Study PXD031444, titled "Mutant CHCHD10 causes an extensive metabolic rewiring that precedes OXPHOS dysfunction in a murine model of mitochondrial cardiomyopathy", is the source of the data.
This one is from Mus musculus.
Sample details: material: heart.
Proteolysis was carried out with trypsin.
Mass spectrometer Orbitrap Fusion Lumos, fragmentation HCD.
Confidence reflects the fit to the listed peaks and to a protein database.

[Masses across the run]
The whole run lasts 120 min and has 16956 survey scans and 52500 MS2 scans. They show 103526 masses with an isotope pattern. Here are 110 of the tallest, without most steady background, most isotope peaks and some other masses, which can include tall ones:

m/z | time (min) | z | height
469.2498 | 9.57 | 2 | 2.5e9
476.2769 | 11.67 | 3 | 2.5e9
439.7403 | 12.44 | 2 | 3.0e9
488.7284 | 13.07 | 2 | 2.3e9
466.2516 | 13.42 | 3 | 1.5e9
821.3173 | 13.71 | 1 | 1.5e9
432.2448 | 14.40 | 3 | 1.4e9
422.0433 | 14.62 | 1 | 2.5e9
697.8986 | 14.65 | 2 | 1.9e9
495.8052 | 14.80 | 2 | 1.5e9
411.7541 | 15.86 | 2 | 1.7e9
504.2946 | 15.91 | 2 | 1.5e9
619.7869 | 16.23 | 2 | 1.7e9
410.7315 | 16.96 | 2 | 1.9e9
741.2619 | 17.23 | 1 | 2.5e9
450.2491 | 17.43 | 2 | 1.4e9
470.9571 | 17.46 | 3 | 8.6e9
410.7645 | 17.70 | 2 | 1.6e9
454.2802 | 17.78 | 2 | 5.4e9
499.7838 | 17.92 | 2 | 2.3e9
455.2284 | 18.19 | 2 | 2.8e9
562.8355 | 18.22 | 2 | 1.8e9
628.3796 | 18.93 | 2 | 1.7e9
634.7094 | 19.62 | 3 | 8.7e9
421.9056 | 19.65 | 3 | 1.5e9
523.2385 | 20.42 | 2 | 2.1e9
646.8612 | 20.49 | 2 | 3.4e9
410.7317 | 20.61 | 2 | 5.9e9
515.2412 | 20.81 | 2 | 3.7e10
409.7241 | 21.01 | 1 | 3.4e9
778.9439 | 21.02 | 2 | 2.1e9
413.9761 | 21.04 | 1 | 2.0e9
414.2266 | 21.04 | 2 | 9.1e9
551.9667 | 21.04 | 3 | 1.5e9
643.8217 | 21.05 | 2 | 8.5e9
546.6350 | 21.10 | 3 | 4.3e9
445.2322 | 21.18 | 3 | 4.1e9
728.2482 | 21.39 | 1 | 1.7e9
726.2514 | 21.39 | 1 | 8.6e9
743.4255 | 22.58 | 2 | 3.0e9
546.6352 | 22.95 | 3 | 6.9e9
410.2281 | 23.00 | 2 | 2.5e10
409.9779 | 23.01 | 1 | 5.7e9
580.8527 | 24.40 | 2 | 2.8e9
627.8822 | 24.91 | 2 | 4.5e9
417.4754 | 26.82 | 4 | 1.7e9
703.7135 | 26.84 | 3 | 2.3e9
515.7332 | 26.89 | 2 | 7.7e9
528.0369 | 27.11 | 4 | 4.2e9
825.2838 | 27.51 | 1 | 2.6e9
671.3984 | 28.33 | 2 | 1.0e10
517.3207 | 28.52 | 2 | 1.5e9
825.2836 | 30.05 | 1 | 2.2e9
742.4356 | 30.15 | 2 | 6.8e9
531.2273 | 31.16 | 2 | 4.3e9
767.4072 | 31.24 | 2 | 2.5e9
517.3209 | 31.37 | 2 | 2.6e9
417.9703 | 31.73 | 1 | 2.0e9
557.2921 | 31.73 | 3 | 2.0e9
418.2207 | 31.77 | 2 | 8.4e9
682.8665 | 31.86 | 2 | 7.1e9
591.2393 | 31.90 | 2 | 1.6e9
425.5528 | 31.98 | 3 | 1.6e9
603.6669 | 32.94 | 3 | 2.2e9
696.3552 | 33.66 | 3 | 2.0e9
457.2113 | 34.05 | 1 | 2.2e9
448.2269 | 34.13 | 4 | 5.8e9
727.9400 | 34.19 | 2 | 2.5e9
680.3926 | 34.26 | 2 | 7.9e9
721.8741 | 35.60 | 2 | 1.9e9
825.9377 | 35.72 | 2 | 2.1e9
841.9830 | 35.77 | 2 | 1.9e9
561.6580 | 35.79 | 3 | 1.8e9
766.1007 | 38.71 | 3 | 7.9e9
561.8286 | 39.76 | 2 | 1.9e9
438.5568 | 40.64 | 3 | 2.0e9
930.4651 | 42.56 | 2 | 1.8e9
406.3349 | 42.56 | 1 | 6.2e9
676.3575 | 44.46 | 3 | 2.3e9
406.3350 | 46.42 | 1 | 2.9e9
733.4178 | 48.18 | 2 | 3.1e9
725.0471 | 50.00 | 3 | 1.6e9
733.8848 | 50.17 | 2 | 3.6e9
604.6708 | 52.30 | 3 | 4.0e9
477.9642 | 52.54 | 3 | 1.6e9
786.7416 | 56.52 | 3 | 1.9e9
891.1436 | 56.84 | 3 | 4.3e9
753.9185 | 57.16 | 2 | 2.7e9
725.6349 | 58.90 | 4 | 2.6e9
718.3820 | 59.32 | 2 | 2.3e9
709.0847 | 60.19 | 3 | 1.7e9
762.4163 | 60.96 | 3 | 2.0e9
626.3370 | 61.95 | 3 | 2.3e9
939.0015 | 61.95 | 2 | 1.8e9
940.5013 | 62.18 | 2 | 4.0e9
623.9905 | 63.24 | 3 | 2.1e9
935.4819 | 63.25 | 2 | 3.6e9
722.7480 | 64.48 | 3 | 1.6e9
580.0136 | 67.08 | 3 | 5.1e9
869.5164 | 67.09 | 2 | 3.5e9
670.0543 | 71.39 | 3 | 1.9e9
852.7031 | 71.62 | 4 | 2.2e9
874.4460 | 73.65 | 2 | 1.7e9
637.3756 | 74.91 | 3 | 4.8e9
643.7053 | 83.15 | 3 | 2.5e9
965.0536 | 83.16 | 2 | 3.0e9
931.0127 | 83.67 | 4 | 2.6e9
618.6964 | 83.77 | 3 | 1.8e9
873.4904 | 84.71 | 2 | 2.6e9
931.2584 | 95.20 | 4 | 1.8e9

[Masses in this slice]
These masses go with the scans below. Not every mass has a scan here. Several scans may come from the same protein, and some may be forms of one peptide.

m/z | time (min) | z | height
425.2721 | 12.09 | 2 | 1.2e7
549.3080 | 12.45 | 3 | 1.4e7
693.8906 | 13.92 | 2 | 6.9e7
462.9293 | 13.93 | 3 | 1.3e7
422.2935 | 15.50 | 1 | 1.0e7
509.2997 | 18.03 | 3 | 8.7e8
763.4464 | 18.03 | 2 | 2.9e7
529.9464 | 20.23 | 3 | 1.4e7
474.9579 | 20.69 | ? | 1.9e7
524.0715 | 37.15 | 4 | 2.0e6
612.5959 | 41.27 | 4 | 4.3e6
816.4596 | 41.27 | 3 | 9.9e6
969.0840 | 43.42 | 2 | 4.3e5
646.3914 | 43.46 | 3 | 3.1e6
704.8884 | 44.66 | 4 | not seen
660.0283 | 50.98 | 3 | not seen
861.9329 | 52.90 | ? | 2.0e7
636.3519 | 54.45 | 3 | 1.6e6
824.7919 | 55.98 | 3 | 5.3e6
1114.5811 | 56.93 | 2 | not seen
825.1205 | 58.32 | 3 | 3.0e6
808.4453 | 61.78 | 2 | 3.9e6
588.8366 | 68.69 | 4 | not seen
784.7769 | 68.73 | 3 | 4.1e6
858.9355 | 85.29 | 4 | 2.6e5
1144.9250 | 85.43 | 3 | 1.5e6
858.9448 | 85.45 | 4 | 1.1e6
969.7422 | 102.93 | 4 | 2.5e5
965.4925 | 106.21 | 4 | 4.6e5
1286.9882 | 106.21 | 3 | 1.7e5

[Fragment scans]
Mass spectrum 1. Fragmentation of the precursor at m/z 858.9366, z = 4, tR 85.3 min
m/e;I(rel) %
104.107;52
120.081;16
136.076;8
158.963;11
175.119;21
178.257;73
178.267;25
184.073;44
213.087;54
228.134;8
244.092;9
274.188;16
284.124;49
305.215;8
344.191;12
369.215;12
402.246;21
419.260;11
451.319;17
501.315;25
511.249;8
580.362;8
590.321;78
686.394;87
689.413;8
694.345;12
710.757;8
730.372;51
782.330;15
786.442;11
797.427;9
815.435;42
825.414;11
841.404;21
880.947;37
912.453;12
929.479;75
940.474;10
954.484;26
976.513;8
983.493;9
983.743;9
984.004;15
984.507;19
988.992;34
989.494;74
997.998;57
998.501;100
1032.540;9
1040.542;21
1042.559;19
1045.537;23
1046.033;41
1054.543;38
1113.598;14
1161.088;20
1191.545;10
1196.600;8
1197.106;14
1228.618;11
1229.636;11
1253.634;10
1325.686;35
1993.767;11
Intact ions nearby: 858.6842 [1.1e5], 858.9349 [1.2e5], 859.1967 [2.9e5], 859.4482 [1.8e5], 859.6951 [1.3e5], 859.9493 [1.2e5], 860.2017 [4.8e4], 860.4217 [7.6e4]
Interpreted peaks:
  175.119 y1
  274.188 y2
  402.246 y3
  501.315 y4
  686.394 y6
  815.435 y7
  929.479 y8
  1042.559 y9
  1113.598 y10
  1228.618 y11
  1325.686 y12
  419.260 b1
  590.321 b3
  786.442 b5
  880.947 b13++
  954.484 b14++
  997.998 b15++
  1054.543 b16++
  797.427 y7-H2O
  912.453 y8-NH3
  988.992 b15-H2O++
  989.494 b15-NH3++
  1045.537 b16-H2O++
  1046.033 b16-NH3++
  213.087 int(PD)
  228.134 int(LN)
  244.092 int(EN)
  284.124 int(PDA)
  511.249 int(PVAEN)
  120.081 imm. F
  305.215 tag ion
  998.501 b15++ iso1
Best hit: (tmtpro)-NGNPVAENFRVEEFSLPDALNEGQVQVR (confidence 90%)
From: Prostaglandin reductase 2 (Ptgr2, Q8VDQ1)

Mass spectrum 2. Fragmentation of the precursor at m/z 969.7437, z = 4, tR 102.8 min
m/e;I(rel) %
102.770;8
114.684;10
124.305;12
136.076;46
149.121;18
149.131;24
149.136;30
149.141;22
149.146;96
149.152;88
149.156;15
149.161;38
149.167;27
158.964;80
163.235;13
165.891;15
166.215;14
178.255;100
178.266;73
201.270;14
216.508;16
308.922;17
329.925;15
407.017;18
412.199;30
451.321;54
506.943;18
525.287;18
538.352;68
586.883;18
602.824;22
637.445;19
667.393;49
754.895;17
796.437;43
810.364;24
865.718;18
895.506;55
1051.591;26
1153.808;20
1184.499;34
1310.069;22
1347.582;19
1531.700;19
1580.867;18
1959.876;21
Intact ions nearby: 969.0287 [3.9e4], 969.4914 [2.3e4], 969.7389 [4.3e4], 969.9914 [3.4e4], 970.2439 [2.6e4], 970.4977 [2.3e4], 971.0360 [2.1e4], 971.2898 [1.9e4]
Interpreted peaks:
  451.321 y1
  538.352 y2
  667.393 y3
  796.437 y4
  895.506 y5
  1051.591 y7
  810.364 b4
  1184.499 b8
  1347.582 b9
  1531.700 b11
  412.199 int(PWQ)
  136.076 imm. Y
Best hit: (tmtpro)-M(ox)NEDTGTDYLAPWQLAQVADGGGIGVVEESK(tmtpro) via the M+1 peak (confidence 90%)
From: Prostaglandin reductase 2 (Ptgr2, Q8VDQ1)

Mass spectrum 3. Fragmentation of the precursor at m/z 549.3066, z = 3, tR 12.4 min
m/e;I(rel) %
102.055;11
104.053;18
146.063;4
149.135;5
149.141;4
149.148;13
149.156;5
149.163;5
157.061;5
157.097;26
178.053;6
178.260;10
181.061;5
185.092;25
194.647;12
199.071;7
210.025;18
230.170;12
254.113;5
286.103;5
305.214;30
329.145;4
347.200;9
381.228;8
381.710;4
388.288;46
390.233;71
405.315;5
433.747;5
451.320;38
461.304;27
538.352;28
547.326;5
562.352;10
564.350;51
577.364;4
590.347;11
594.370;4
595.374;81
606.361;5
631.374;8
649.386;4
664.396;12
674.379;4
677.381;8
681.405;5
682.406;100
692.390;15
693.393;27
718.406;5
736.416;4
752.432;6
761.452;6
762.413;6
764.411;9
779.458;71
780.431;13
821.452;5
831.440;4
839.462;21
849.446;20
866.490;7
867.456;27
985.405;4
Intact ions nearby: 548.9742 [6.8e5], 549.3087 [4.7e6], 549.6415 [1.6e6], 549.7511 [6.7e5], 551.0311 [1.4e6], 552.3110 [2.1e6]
Interpreted peaks:
  451.320 y1
  538.352 y2
  595.374 y3
  682.406 y4
  779.458 y5
  390.233 y5++
  866.490 y6
  433.747 y6++
  564.350 b2
  693.393 b3
  347.200 b3++
  780.431 b4
  867.456 b5
  577.364 y3-H2O
  664.396 y4-H2O
  761.452 y5-H2O
  381.228 y5-H2O++
  547.326 b2-NH3
  762.413 b4-H2O
  381.710 b4-H2O++
  849.446 b5-H2O
  752.432 a4
  839.462 a5
  157.097 int(SP-CO)
  185.092 int(SP)
  329.145 int(SPSG)
  562.352 int(K(tmtpro)E)
  631.374 int(K(tmtpro)ES-H2O)
  649.386 int(K(tmtpro)ES)
  736.416 int(K(tmtpro)ESS)
  102.055 imm. E
  104.053 imm. M
  305.214 tag ion
Best hit: MK(tmtpro)ESSPSGSK(tmtpro) (confidence 99%)
From: MICOS complex subunit Mic19 (Chchd3, Q9CRB9)

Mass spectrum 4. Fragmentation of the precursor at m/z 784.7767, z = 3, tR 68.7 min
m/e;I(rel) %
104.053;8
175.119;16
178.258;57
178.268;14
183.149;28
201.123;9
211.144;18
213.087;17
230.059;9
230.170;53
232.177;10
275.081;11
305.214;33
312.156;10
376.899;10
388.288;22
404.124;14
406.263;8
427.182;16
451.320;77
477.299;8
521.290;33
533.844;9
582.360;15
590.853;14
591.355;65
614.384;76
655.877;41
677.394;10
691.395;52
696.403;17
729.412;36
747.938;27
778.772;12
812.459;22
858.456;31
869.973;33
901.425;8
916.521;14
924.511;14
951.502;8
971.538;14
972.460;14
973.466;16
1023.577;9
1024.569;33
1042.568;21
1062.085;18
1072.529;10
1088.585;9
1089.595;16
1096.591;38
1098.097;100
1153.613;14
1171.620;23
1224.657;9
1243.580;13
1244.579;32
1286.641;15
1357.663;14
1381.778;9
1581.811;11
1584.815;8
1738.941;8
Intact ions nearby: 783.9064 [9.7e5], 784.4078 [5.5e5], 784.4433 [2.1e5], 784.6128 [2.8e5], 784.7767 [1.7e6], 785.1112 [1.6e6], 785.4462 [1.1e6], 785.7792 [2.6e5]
Interpreted peaks:
  451.320 y1
  614.384 y2
  729.412 y3
  858.456 y4
  971.538 y5
  1042.568 y6
  1171.620 y7
  1286.641 y8
  916.521 y10++
  406.263 b1
  521.290 b2
  477.299 b3++
  533.844 b4++
  591.355 b5++
  655.877 b6++
  1381.778 b7
  691.395 b7++
  747.938 b8++
  812.459 b9++
  1738.941 b10
  869.973 b10++
  951.502 b11++
  1024.569 y6-H2O
  1153.613 y7-H2O
  778.772 prec-H2O+++
  305.214 tag ion
Best hit: (tmtpro)-TDK(tmtpro)LDEALEDYK(tmtpro) (confidence 99%)
From: Tetratricopeptide repeat protein 1 (Ttc1, Q91Z38)

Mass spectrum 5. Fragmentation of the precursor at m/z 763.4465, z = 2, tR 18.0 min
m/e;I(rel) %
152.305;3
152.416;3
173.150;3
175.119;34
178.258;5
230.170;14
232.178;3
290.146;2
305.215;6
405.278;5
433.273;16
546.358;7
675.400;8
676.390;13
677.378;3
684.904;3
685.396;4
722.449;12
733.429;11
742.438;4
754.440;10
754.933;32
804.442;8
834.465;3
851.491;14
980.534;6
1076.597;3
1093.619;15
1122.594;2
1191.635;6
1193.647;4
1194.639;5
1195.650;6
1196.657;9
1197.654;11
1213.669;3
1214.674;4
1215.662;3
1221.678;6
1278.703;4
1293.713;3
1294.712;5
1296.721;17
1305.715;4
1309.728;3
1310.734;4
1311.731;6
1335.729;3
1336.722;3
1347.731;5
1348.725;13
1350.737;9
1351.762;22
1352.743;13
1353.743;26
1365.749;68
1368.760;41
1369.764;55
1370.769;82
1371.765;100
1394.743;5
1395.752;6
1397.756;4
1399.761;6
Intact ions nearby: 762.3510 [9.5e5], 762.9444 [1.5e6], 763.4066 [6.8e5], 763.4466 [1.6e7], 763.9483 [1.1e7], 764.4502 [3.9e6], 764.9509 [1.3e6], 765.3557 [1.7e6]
Interpreted peaks:
  175.119 y1
  290.146 y2
  722.449 y3
  851.491 y4
  980.534 y5
  1093.619 y6
  433.273 b1
  546.358 b2
  675.400 b3
  804.442 b4
  1351.762 b6
  676.390 b6++
  834.465 y4-NH3
  1076.597 y6-NH3
  405.278 a1
  754.440 prec-H2O++
  754.933 prec-NH3++
  677.378 int(EK(tmtpro)D)
  305.215 tag ion
Best hit: (tmtpro)-QLEEK(tmtpro)DR (confidence 99%)
From: MICOS complex subunit Mic19 (Chchd3, Q9CRB9) (or a close relative)

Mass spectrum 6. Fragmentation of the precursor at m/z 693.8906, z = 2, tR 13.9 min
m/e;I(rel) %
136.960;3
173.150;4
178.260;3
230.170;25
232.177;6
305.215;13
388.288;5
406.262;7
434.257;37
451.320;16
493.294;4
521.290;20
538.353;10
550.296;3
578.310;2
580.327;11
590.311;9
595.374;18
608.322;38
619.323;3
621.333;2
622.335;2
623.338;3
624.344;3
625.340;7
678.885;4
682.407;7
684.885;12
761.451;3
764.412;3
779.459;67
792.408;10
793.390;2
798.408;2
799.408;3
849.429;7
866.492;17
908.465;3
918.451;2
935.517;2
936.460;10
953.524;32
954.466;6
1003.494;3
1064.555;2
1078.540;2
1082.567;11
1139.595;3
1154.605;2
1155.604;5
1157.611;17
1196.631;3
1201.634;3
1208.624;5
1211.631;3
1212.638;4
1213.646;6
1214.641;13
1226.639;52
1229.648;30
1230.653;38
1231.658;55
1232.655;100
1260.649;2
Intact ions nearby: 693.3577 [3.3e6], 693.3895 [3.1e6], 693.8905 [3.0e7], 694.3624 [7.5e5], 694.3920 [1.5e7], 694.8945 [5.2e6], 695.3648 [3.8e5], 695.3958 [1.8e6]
Against scan 3, the neutral mass is about 259.13 Da lighter. Shared peaks include that scan's y1, y2, y3, y4, y5 and y6. Shifted by that mass: that scan's b3 to 434.257 (b1 here), b4 to 521.290 (b2 here), b5 to 608.322 (b3 here).
Interpreted peaks:
  451.320 y1
  538.353 y2
  595.374 y3
  682.407 y4
  779.459 y5
  866.492 y6
  953.524 y7
  434.257 b1
  521.290 b2
  608.322 b3
  792.408 b5
  849.429 b6
  936.460 b7
  761.451 y5-H2O
  935.517 y7-H2O
  590.311 b3-H2O
  918.451 b7-H2O
  406.262 a1
  493.294 a2
  580.327 a3
  764.412 a5
  908.465 a7
  684.885 prec-H2O++
  305.215 tag ion
Best hit: (tmtpro)-ESSPSGSK(tmtpro) (confidence 99%)
From: MICOS complex subunit Mic19 (Chchd3, Q9CRB9)

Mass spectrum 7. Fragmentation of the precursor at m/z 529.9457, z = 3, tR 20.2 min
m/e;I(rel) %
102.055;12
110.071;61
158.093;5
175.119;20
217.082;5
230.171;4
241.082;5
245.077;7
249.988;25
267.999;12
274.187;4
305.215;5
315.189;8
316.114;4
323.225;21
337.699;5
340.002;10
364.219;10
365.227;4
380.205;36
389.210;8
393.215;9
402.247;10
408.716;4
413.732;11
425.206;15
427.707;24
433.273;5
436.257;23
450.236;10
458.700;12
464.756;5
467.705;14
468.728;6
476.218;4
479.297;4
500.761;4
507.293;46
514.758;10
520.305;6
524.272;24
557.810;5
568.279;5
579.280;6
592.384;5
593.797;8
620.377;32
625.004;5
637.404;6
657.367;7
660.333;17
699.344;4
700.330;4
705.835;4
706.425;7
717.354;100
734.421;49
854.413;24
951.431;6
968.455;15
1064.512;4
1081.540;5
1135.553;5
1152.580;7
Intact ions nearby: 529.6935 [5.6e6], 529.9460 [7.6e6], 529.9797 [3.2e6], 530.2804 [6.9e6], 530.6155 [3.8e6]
Interpreted peaks:
  175.119 y1
  274.187 y2
  402.247 y3
  660.333 y5
  717.354 y6
  854.413 y7
  427.707 y7++
  968.455 y8
  1081.540 y9
  1152.580 y10
  436.257 b1
  507.293 b2
  620.377 b3
  734.421 b4
  464.756 b6++
  593.797 b8++
  158.093 y1-NH3
  699.344 y6-H2O
  700.330 y6-NH3
  951.431 y8-NH3
  476.218 y8-NH3++
  1064.512 y9-NH3
  1135.553 y10-NH3
  568.279 y10-NH3++
  479.297 a2
  592.384 a3
  706.425 a4
  524.272 prec-NH3+++
  316.114 int(GEE)
  102.055 imm. E
  110.071 imm. H
  305.215 tag ion
Best hit: (tmtpro)-MALNHGEEQVR (confidence 99%)
From: Bisphosphoglycerate mutase (Bpgm, P15327)

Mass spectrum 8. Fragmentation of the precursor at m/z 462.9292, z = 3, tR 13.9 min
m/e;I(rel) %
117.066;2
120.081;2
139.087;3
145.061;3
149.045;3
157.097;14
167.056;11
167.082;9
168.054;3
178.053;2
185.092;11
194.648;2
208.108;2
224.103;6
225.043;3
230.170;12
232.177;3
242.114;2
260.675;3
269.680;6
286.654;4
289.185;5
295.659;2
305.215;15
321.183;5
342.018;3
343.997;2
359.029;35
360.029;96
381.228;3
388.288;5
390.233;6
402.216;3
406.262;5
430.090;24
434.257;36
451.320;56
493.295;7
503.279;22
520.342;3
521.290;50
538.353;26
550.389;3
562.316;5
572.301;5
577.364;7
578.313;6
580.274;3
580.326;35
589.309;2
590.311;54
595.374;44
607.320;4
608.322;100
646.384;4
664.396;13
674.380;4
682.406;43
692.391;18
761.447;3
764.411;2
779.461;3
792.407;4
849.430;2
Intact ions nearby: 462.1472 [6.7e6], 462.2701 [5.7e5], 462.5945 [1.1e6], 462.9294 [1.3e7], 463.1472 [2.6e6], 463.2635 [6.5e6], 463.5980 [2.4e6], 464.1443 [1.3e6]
Same neutral mass as scan 6, in a different charge state and at about the same time. The peaks in common include that scan's b3, b5, b6, y1, y2, y3, y4 and y5.
Interpreted peaks:
  451.320 y1
  538.353 y2
  269.680 y2++
  595.374 y3
  682.406 y4
  779.461 y5
  390.233 y5++
  434.257 b1
  521.290 b2
  608.322 b3
  792.407 b5
  849.430 b6
  520.342 y2-H2O
  260.675 y2-H2O++
  577.364 y3-H2O
  289.185 y3-H2O++
  664.396 y4-H2O
  761.447 y5-H2O
  381.228 y5-H2O++
  503.279 b2-H2O
  590.311 b3-H2O
  406.262 a1
  493.295 a2
  580.326 a3
  764.411 a5
  117.066 int(SG-CO)
  145.061 int(SG)
  157.097 int(SP-CO)
  167.082 int(SP-H2O)
  185.092 int(SP)
  224.103 int(PSG-H2O)
  242.114 int(PSG)
  305.215 tag ion
Best hit: (tmtpro)-ESSPSGSK(tmtpro) (confidence 99%)
From: MICOS complex subunit Mic19 (Chchd3, Q9CRB9)

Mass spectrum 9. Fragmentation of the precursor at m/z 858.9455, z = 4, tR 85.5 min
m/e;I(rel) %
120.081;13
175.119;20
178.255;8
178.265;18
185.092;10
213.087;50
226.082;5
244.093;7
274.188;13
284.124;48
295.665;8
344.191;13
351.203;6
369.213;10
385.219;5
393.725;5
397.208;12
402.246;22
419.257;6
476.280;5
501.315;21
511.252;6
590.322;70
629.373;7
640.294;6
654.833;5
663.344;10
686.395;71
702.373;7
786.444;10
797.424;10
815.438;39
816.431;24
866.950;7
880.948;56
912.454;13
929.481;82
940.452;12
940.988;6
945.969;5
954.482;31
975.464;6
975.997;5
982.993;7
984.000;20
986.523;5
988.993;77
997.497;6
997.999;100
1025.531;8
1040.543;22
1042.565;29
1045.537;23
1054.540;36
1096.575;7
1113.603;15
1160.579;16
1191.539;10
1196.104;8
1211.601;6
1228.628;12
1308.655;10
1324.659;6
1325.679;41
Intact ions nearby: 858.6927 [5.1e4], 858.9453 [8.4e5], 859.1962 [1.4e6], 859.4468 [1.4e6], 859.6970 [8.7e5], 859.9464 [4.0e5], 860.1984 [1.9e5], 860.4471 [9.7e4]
Same precursor as scan 1 and at about the same time. Recurring here: scan 1's y4, y6, y7, y8, y9, y10, y11 and y12.
Interpreted peaks:
  175.119 y1
  274.188 y2
  402.246 y3
  501.315 y4
  629.373 y5
  686.395 y6
  815.438 y7
  929.481 y8
  1042.565 y9
  1113.603 y10
  1228.628 y11
  1325.679 y12
  663.344 y12++
  419.257 b1
  476.280 b2
  590.322 b3
  786.444 b5
  986.523 b7
  702.373 b10++
  816.431 b12++
  880.948 b13++
  954.482 b14++
  997.999 b15++
  1054.540 b16++
  1160.579 b18++
  1196.104 b19++
  385.219 y3-NH3
  797.424 y7-H2O
  912.454 y8-NH3
  1025.531 y9-NH3
  1096.575 y10-NH3
  1211.601 y11-NH3
  1308.655 y12-NH3
  654.833 y12-NH3++
  945.969 b14-NH3++
  988.993 b15-H2O++
  1045.537 b16-H2O++
  185.092 int(PD-CO)
  213.087 int(PD)
  226.082 int(EN-H2O)
  244.093 int(EN)
  284.124 int(PDA)
  397.208 int(PVAE)
  511.252 int(PVAEN)
  640.294 int(PDALNE)
  120.081 imm. F
Best hit: (tmtpro)-NGNPVAENFRVEEFSLPDALNEGQVQVR (confidence 99%)
From: Prostaglandin reductase 2 (Ptgr2, Q8VDQ1)

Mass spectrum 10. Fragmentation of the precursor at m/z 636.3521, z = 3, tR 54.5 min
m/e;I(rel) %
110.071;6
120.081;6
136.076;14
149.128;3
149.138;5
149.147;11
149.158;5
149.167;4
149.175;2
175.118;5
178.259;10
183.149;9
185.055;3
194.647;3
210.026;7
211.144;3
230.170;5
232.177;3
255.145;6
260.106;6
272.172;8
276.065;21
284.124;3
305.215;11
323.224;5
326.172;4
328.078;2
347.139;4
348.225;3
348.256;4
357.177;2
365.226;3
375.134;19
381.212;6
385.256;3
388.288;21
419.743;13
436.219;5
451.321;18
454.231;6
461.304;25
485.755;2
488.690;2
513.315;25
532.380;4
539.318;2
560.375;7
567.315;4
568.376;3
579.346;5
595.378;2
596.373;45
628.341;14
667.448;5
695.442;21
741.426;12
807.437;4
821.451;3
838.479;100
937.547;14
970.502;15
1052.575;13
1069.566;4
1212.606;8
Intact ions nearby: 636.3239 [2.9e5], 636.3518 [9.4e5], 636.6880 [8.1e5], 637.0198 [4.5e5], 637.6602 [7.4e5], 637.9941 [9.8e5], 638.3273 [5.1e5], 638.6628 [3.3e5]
Interpreted peaks:
  175.118 y1
  272.172 y2
  385.256 y3
  513.315 y4
  628.341 y5
  741.426 y6
  838.479 y7
  419.743 y7++
  937.547 y8
  1052.575 y9
  1212.606 y10
  596.373 b2
  695.442 b3
  348.225 b3++
  970.502 b5
  485.755 b5++
  1069.566 b6
  255.145 y2-NH3
  821.451 y7-NH3
  579.346 b2-NH3
  568.376 a2
  667.448 a3
  183.149 int(PL-CO)
  211.144 int(PL)
  260.106 int(VC(cam))
  276.065 int(C(cam)D)
  326.172 int(PLD)
  357.177 int(LDQ)
  375.134 int(VC(cam)D)
  454.231 int(PLDQ)
  532.380 int(K(tmtpro)V)
  567.315 int(PLDQL)
  807.437 int(K(tmtpro)VC(cam)D)
  136.076 imm. Y
  305.215 tag ion
Best hit: YK(tmtpro)VC(cam)DVPLDQLPR (confidence 99%)
From: Bisphosphoglycerate mutase (Bpgm, P15327)

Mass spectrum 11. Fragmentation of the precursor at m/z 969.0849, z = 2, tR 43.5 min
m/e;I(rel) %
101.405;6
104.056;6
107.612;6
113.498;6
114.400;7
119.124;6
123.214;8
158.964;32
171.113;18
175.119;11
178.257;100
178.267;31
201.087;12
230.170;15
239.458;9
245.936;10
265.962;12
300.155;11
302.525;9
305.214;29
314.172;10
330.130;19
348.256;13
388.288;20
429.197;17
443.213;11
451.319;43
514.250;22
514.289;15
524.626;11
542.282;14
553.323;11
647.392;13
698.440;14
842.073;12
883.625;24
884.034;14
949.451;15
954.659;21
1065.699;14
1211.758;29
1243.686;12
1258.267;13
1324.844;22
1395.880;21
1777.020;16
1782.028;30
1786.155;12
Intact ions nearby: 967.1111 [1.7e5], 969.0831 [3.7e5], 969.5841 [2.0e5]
Interpreted peaks:
  451.319 y1
  883.625 y2
  954.659 y3
  1211.758 y5
  1324.844 y6
  1395.880 y7
  698.440 y7++
  884.034 y10++
  171.113 b2
  300.155 b3
  429.197 b4
  542.282 b5
  1065.699 y4-NH3
  514.289 a5
  314.172 int(ELA)
  330.130 int(AEE)
  443.213 int(AEEL)
  305.214 tag ion
Best hit: VAEELALEQAK(tmtpro)K(tmtpro) (confidence 99%)
From: MICOS complex subunit Mic19 (Chchd3, Q9CRB9)

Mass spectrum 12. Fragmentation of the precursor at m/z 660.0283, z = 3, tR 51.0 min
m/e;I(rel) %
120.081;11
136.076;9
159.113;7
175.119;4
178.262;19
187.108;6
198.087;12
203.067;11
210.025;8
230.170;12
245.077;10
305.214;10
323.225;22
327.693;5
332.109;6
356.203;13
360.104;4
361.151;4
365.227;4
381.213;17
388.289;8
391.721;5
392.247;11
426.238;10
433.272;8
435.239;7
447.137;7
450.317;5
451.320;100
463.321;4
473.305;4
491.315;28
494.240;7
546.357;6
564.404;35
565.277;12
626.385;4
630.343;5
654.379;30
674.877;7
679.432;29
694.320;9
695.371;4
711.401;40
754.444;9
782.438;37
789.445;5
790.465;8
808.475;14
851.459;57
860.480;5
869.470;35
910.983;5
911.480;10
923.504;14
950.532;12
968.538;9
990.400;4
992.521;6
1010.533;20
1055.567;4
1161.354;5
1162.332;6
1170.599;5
Interpreted peaks:
  451.320 y1
  564.404 y2
  679.432 y3
  808.475 y4
  923.504 y5
  1010.533 y6
  392.247 b1
  491.315 b2
  654.379 b3
  711.401 b4
  782.438 b5
  869.470 b6
  968.538 b7
  1055.567 b8
  1170.599 b9
  790.465 y4-H2O
  992.521 y6-H2O
  473.305 b2-H2O
  851.459 b6-H2O
  950.532 b7-H2O
  463.321 a2
  626.385 a3
  754.444 a5
  159.113 int(SV-CO)
  187.108 int(SV)
  203.067 int(SD)
  245.077 int(DE)
  332.109 int(SDE)
  360.104 int(DED)
  447.137 int(SDED)
  136.076 imm. Y
  305.214 tag ion
Best hit: (tmtpro)-SVYGASVSDEDLK(tmtpro) (confidence 99%)
From: MICOS complex subunit Mic19 (Chchd3, Q9CRB9)

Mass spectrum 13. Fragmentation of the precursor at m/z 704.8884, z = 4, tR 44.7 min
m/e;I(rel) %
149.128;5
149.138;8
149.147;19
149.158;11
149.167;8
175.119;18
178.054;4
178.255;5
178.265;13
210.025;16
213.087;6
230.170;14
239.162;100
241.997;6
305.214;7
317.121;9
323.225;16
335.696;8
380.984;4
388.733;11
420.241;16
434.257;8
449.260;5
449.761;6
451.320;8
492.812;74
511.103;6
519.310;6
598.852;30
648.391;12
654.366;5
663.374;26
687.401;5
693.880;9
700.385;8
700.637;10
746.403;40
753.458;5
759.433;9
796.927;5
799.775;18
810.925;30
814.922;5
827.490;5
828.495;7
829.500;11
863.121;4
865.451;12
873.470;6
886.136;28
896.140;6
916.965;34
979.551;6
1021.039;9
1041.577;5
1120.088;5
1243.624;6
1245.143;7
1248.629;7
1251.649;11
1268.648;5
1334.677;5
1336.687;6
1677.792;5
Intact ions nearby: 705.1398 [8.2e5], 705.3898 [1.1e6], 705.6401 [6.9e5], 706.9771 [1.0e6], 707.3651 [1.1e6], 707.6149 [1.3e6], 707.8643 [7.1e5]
Interpreted peaks:
  175.119 y1
  492.812 y5++
  598.852 y7++
  663.374 y8++
  814.922 y11++
  865.451 y12++
  1021.039 y15++
  799.775 y18+++
  420.241 b1
  519.310 b2
  388.733 b4++
  746.403 b11++
  810.925 b12++
  916.965 b14++
  753.458 y3-NH3
  654.366 y8-H2O++
  759.433 b4-NH3
  700.385 prec-H2O++++
  700.637 prec-NH3++++
  213.087 int(PD)
  305.214 tag ion
Best hit: (tmtpro)-DVTRPTITTSDEPDTLYK(tmtpro)R (confidence 99%)
From: Small ribosomal subunit protein uS10m (Mrps10, Q80ZK0)

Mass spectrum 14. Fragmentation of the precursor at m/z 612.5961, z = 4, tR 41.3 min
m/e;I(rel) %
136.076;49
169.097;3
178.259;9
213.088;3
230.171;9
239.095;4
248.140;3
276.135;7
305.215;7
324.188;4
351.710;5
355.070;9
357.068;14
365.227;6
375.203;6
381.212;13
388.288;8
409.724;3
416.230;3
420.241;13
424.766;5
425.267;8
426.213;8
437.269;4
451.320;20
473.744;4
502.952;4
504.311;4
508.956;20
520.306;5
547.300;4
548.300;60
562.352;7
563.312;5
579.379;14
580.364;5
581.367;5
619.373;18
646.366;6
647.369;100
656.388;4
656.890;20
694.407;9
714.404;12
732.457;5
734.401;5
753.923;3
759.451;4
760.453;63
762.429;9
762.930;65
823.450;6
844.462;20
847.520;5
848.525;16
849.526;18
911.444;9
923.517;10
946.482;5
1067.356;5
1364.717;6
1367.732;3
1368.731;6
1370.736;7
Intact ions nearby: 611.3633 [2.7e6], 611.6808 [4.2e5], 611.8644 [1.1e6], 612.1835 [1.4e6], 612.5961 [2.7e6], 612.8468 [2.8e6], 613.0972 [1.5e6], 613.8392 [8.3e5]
Interpreted peaks:
  451.320 y1
  579.379 y2
  694.407 y3
  823.450 y4
  656.890 y6++
  714.404 y7++
  762.930 y8++
  508.956 y8+++
  844.462 y9++
  563.312 y9+++
  420.241 b1
  548.300 b2
  647.369 b3
  760.453 b4
  923.517 b5
  562.352 y2-NH3
  753.923 y8-H2O++
  520.306 a2
  619.373 a3
  732.457 a4
  213.088 int(PD)
  734.401 int(DGK(tmtpro)E)
  946.482 int(PDGK(tmtpro)ED)
  136.076 imm. Y
  305.215 tag ion
Best hit: (tmtpro)-DQVIYPDGK(tmtpro)EDQK(tmtpro) (confidence 99%)
From: ATP-binding cassette sub-family D member 3 (Abcd3, P55096)

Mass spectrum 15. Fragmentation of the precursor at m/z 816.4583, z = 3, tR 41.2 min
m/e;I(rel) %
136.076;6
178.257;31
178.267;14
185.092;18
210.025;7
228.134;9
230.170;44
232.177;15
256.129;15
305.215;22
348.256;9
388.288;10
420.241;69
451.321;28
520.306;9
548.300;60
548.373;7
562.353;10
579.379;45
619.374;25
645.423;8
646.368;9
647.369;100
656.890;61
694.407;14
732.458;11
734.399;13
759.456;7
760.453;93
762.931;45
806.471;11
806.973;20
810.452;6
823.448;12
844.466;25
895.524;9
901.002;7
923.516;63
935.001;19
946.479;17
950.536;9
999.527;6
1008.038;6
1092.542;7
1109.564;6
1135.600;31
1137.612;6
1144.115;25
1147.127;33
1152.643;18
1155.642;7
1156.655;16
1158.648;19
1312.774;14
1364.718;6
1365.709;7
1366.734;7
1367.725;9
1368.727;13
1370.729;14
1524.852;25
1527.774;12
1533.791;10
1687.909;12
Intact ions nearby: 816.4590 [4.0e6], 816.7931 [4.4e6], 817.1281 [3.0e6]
Same neutral mass as scan 14, in a different charge state and at about the same time. The peaks in common include scan 14's b5, y1, y2, y3, y4, y6++, y8++ and y9++.
Interpreted peaks:
  451.321 y1
  579.379 y2
  694.407 y3
  823.448 y4
  1312.774 y6
  656.890 y6++
  1524.852 y8
  762.931 y8++
  1687.909 y9
  844.466 y9++
  901.002 y10++
  950.536 y11++
  420.241 b1
  548.300 b2
  647.369 b3
  760.453 b4
  923.516 b5
  1135.600 b7
  935.001 b11++
  562.353 y2-NH3
  520.306 a2
  619.374 a3
  732.458 a4
  895.524 a5
  810.452 prec-H2O+++
  228.134 int(QV)
  734.399 int(DGK(tmtpro)E)
  946.479 int(PDGK(tmtpro)ED)
  136.076 imm. Y
  305.215 tag ion
Best hit: (tmtpro)-DQVIYPDGK(tmtpro)EDQK(tmtpro) (confidence 99%)
From: ATP-binding cassette sub-family D member 3 (Abcd3, P55096)

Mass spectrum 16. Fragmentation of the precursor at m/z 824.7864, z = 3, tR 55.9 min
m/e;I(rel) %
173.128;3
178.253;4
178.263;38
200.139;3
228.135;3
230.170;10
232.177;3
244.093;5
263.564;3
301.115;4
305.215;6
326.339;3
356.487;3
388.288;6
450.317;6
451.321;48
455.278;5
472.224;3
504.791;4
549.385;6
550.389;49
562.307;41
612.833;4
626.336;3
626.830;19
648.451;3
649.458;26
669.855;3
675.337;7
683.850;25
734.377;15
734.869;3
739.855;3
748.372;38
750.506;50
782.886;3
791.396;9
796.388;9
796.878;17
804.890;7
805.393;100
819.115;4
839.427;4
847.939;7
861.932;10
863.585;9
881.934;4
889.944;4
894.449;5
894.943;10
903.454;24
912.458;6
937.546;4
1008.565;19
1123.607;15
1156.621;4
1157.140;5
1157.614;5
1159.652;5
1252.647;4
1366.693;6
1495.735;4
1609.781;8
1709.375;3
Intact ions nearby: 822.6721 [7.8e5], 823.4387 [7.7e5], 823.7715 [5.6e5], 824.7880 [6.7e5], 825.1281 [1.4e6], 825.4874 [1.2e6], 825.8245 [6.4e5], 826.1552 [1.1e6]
Interpreted peaks:
  451.321 y1
  550.389 y2
  649.458 y3
  750.506 y4
  863.585 y5
  937.546 b5
  504.791 b6++
  1123.607 b7
  562.307 b7++
  1252.647 b8
  626.830 b8++
  1366.693 b9
  683.850 b9++
  1495.735 b10
  748.372 b10++
  1609.781 b11
  805.393 b11++
  861.932 b12++
  912.458 b13++
  675.337 b9-NH3++
  739.855 b10-NH3++
  796.388 b11-H2O++
  796.878 b11-NH3++
  903.454 b13-H2O++
  819.115 prec-NH3+++
  200.139 int(NI-CO)
  228.135 int(NI)
  244.093 int(EN)
  305.215 tag ion
Best hit: (tmtpro)-RVTFEADENENITVVK(tmtpro) (confidence 90%)
From: MICOS complex subunit Mic19 (Chchd3, Q9CRB9)

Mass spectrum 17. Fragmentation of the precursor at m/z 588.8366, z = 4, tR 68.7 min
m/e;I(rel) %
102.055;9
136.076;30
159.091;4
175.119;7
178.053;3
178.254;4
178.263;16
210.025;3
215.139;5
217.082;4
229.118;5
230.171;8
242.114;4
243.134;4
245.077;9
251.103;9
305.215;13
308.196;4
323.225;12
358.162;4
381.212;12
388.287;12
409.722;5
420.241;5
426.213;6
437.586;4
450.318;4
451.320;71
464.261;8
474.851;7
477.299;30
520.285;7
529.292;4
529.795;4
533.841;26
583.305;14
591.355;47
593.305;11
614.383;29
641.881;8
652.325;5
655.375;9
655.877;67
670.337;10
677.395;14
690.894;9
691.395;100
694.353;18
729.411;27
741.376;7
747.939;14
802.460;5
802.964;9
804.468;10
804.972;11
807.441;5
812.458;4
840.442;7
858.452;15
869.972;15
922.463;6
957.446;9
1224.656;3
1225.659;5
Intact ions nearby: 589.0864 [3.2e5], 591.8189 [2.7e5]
Same neutral mass as scan 4, at another charge and at about the same time. Shared peaks include scan 4's b7++, b8++, b9++, b10++, y1, y2, y3 and y4.
Interpreted peaks:
  451.320 y1
  614.383 y2
  729.411 y3
  858.452 y4
  477.299 b3++
  533.841 b4++
  591.355 b5++
  655.877 b6++
  691.395 b7++
  747.939 b8++
  812.458 b9++
  869.972 b10++
  840.442 y4-H2O
  215.139 int(LE-CO)
  217.082 int(DE-CO)
  229.118 int(LD)
  243.134 int(LE)
  245.077 int(DE)
  358.162 int(LDE)
  102.055 imm. E
  136.076 imm. Y
  305.215 tag ion
Best hit: (tmtpro)-TDK(tmtpro)LDEALEDYK(tmtpro) (confidence 98%)
From: Tetratricopeptide repeat protein 1 (Ttc1, Q91Z38)

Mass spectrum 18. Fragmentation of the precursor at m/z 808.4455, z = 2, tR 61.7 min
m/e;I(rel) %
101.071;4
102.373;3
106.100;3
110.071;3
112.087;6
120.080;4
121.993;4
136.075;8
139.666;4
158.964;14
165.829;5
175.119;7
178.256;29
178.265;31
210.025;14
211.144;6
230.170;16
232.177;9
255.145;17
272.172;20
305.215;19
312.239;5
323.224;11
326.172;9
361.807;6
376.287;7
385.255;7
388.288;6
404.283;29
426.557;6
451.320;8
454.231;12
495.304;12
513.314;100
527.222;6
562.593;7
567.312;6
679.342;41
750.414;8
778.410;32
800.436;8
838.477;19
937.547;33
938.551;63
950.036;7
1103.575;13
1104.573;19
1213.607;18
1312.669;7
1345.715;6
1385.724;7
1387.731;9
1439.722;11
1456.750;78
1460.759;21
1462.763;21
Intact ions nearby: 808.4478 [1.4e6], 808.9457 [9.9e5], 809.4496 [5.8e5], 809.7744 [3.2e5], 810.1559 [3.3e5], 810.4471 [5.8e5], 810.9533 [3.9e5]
Against scan 10, the neutral mass is about 291.16 Da lighter. Shared peaks include that scan's y1, y2, y3, y4, y7 and y8. Moved by the same mass: that scan's b3 to 404.283 (b1 here), b5 to 679.342 (b3 here), b6 to 778.410 (b4 here).
Interpreted peaks:
  175.119 y1
  272.172 y2
  385.255 y3
  513.314 y4
  838.477 y7
  937.547 y8
  404.283 b1
  679.342 b3
  778.410 b4
  1103.575 b7
  255.145 y2-NH3
  495.304 y4-H2O
  376.287 a1
  750.414 a4
  326.172 int(PLD)
  454.231 int(PLDQ)
  567.312 int(PLDQL)
  101.071 imm. Q
  112.087 imm. R-NH3
  305.215 tag ion
Best hit: (tmtpro)-VC(cam)DVPLDQLPR (confidence 99%)
From: Bisphosphoglycerate mutase (Bpgm, P15327)

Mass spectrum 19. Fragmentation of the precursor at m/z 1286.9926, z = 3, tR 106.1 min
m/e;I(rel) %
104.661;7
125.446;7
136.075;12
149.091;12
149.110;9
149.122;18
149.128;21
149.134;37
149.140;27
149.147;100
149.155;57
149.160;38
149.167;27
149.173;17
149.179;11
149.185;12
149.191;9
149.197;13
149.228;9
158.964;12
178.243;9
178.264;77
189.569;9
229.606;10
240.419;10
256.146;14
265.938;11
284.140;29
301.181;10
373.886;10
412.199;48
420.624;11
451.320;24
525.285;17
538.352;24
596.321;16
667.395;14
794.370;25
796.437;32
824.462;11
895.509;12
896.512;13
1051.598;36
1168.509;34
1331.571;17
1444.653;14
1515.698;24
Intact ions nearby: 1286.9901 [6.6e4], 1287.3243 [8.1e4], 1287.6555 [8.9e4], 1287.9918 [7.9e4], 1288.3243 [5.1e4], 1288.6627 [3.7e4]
Interpreted peaks:
  451.320 y1
  538.352 y2
  667.395 y3
  796.437 y4
  895.509 y5
  1051.598 y7
  794.370 b4
  1168.509 b8
  1331.571 b9
  1444.653 b10
  1515.698 b11
  412.199 int(PWQ)
  525.285 int(PWQL)
  596.321 int(PWQLA)
  136.075 imm. Y
  896.512 y5 iso1
Best hit: (tmtpro)-MNEDTGTDYLAPWQLAQVADGGGIGVVEESK(tmtpro) (confidence 90%)
From: Prostaglandin reductase 2 (Ptgr2, Q8VDQ1)

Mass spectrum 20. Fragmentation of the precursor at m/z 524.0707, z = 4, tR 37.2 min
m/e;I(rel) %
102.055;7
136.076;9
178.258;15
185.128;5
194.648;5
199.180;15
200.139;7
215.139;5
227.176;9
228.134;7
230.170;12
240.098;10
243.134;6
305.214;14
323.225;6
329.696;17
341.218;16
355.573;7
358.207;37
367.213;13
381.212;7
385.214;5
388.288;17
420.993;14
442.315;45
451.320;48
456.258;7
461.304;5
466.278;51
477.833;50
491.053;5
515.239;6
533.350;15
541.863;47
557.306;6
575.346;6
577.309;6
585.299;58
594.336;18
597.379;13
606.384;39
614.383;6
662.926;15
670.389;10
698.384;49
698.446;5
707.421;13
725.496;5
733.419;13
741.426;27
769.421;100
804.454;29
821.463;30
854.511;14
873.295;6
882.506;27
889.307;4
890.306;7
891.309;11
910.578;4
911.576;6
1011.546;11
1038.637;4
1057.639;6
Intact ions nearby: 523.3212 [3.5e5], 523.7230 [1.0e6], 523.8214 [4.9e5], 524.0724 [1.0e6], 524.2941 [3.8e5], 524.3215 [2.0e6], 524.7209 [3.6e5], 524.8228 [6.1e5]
Relative to scan 11, the neutral mass is about 156.10 Da heavier. The peaks in common include scan 11's y1 and y7++. Moved by the same mass: scan 11's b3 to 456.258 (b4 here), b4 to 585.299 (b5 here), b5 to 698.384 (b6 here).
Interpreted peaks:
  451.320 y1
  442.315 y2++
  477.833 y3++
  541.863 y4++
  606.384 y5++
  662.926 y6++
  698.446 y7++
  456.258 b4
  585.299 b5
  698.384 b6
  769.421 b7
  385.214 b7++
  882.506 b8
  1011.546 b9
  533.350 y4-NH3++
  597.379 y5-H2O++
  557.306 a5
  670.389 a6
  741.426 a7
  854.511 a8
  185.128 int(LA)
  215.139 int(EL-CO)
  243.134 int(EL)
  102.055 imm. E
  305.214 tag ion
Best hit: RVAEELALEQAK(tmtpro)K(tmtpro) (confidence 99%)
From: MICOS complex subunit Mic19 (Chchd3, Q9CRB9)

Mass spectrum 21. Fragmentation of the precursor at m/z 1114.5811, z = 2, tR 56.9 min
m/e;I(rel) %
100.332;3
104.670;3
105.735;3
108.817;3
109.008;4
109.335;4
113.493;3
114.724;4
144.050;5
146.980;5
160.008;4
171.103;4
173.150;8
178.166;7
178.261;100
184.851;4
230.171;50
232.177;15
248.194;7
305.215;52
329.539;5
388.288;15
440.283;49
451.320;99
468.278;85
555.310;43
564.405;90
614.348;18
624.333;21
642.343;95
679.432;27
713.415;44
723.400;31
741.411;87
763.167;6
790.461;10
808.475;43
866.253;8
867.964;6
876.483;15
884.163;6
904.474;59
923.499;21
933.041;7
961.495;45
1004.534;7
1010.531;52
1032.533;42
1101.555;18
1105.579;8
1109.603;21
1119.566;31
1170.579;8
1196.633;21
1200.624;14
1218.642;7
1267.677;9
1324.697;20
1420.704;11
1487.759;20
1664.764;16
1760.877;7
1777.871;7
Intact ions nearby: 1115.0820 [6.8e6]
Against scan 12, the neutral mass is about 250.08 Da heavier. The peaks in common include that scan's y1, y2, y3, y4, y5 and y6. Shifted by that mass: scan 12's b1 to 642.343 (b3 here), b2 to 741.411 (b4 here), b3 to 904.474 (b5 here), b4 to 961.495 (b6 here), b5 to 1032.533 (b7 here).
Interpreted peaks:
  451.320 y1
  564.405 y2
  679.432 y3
  808.475 y4
  923.499 y5
  1010.531 y6
  1109.603 y7
  1196.633 y8
  1267.677 y9
  1324.697 y10
  1487.759 y11
  1760.877 y14
  468.278 b1
  555.310 b2
  642.343 b3
  741.411 b4
  904.474 b5
  961.495 b6
  1032.533 b7
  1119.566 b8
  1218.642 b9
  1420.704 b11
  1664.764 b13
  790.461 y4-H2O
  624.333 b3-H2O
  723.400 b4-H2O
  1101.555 b8-H2O
  1200.624 b9-H2O
  440.283 a1
  614.348 a3
  713.415 a4
  876.483 a5
  1004.534 a7
  1105.579 prec-H2O++
  305.215 tag ion
Best hit: (tmtpro)-YSSVYGASVSDEDLK(tmtpro) (confidence 99%)
From: MICOS complex subunit Mic19 (Chchd3, Q9CRB9)

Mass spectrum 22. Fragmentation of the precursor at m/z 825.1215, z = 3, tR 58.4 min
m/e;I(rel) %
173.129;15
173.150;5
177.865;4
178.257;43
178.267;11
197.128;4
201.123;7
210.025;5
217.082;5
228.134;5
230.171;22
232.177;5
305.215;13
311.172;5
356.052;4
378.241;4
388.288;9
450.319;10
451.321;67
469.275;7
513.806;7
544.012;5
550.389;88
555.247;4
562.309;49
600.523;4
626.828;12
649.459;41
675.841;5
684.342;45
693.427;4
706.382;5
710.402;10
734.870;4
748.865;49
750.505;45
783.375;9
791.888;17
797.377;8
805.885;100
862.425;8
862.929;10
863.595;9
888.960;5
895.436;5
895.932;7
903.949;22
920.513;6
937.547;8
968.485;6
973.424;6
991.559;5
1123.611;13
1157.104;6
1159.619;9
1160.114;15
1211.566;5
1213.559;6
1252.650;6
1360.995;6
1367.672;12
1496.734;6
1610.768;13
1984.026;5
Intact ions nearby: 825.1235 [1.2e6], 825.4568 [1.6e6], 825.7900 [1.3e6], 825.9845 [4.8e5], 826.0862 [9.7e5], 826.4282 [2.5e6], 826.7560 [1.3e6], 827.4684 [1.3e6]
Relative to scan 16, the neutral mass is about 1.01 Da heavier. Shared peaks include scan 16's b7++, b8, b8++, y1, y2, y3, y4 and y5. Moved by the same mass, divided by the ion's charge: scan 16's b9 to 1367.672, b9++ to 684.342, b10 to 1496.734, b10++ to 748.865, b11 to 1610.768.
Interpreted peaks:
  451.321 y1
  550.389 y2
  649.459 y3
  750.505 y4
  863.595 y5
  937.547 b5
  469.275 b5++
  1123.611 b7
  562.309 b7++
  1252.650 b8
  626.828 b8++
  1367.672 b9
  684.342 b9++
  1496.734 b10
  748.865 b10++
  1610.768 b11
  805.885 b11++
  862.425 b12++
  920.513 b5-NH3
  991.559 b6-NH3
  797.377 b11-NH3++
  903.949 b13-H2O++
  173.129 int(VT-CO)
  201.123 int(VT)
  228.134 int(NI)
  305.215 tag ion
  862.929 b12++ iso1
Best hit: (tmtpro)-RVTFEADEN(deam)ENITVVK(tmtpro) (confidence 99%)
From: MICOS complex subunit Mic19 (Chchd3, Q9CRB9)

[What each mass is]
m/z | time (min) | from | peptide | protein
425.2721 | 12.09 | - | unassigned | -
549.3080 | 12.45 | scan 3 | MK(tmtpro)ESSPSGSK(tmtpro) | Chchd3
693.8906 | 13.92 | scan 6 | (tmtpro)-ESSPSGSK(tmtpro) | Chchd3
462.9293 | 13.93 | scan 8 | (tmtpro)-ESSPSGSK(tmtpro) | Chchd3
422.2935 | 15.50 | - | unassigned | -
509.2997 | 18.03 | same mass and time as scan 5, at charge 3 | (tmtpro)-QLEEK(tmtpro)DR | Chchd3 (or a close relative)
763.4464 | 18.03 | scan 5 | (tmtpro)-QLEEK(tmtpro)DR | Chchd3 (or a close relative)
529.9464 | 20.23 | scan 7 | (tmtpro)-MALNHGEEQVR | Bpgm
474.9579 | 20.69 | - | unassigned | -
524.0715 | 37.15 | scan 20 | RVAEELALEQAK(tmtpro)K(tmtpro) | Chchd3
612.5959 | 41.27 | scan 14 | (tmtpro)-DQVIYPDGK(tmtpro)EDQK(tmtpro) | Abcd3
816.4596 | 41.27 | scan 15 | (tmtpro)-DQVIYPDGK(tmtpro)EDQK(tmtpro) | Abcd3
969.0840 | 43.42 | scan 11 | VAEELALEQAK(tmtpro)K(tmtpro) | Chchd3
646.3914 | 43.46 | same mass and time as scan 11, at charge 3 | VAEELALEQAK(tmtpro)K(tmtpro) | Chchd3
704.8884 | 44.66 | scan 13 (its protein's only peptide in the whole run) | (tmtpro)-DVTRPTITTSDEPDTLYK(tmtpro)R | Mrps10 (rests on one peptide)
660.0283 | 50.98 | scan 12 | (tmtpro)-SVYGASVSDEDLK(tmtpro) | Chchd3
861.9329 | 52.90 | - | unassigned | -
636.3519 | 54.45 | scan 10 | YK(tmtpro)VC(cam)DVPLDQLPR | Bpgm
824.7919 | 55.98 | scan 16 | (tmtpro)-RVTFEADENENITVVK(tmtpro) | Chchd3
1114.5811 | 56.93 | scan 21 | (tmtpro)-YSSVYGASVSDEDLK(tmtpro) | Chchd3
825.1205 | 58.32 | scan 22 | (tmtpro)-RVTFEADEN(deam)ENITVVK(tmtpro) | Chchd3
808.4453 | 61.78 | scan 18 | (tmtpro)-VC(cam)DVPLDQLPR | Bpgm
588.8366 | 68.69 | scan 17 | (tmtpro)-TDK(tmtpro)LDEALEDYK(tmtpro) | Ttc1
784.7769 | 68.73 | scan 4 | (tmtpro)-TDK(tmtpro)LDEALEDYK(tmtpro) | Ttc1
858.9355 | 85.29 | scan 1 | (tmtpro)-NGNPVAENFRVEEFSLPDALNEGQVQVR | Ptgr2
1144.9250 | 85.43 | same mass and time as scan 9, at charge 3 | (tmtpro)-NGNPVAENFRVEEFSLPDALNEGQVQVR | Ptgr2
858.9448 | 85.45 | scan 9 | (tmtpro)-NGNPVAENFRVEEFSLPDALNEGQVQVR | Ptgr2
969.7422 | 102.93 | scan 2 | (tmtpro)-M(ox)NEDTGTDYLAPWQLAQVADGGGIGVVEESK(tmtpro) via the M+1 peak | Ptgr2
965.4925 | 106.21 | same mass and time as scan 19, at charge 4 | (tmtpro)-MNEDTGTDYLAPWQLAQVADGGGIGVVEESK(tmtpro) | Ptgr2
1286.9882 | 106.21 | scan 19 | (tmtpro)-MNEDTGTDYLAPWQLAQVADGGGIGVVEESK(tmtpro) | Ptgr2

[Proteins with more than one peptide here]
- Scans 1, 2, 9 and 19: 2 peptides of Prostaglandin reductase 2 (Ptgr2, Q8VDQ1). These scans cover residues 15-42 and 56-86 of its 351 residues.
- Scans 3, 5, 6, 8, 11, 12, 16, 20, 21 and 22: 8 peptides of MICOS complex subunit Mic19 (Chchd3, Q9CRB9). These scans cover residues 9-24, 36-45, 49-63, 65-77 and 126-132 of its 227 residues. 1 of the peptides could also come from a close relative.
- Scans 7, 10 and 18: 3 peptides of Bisphosphoglycerate mutase (Bpgm, P15327). These scans cover residues 103-113 and 142-154 of its 259 residues.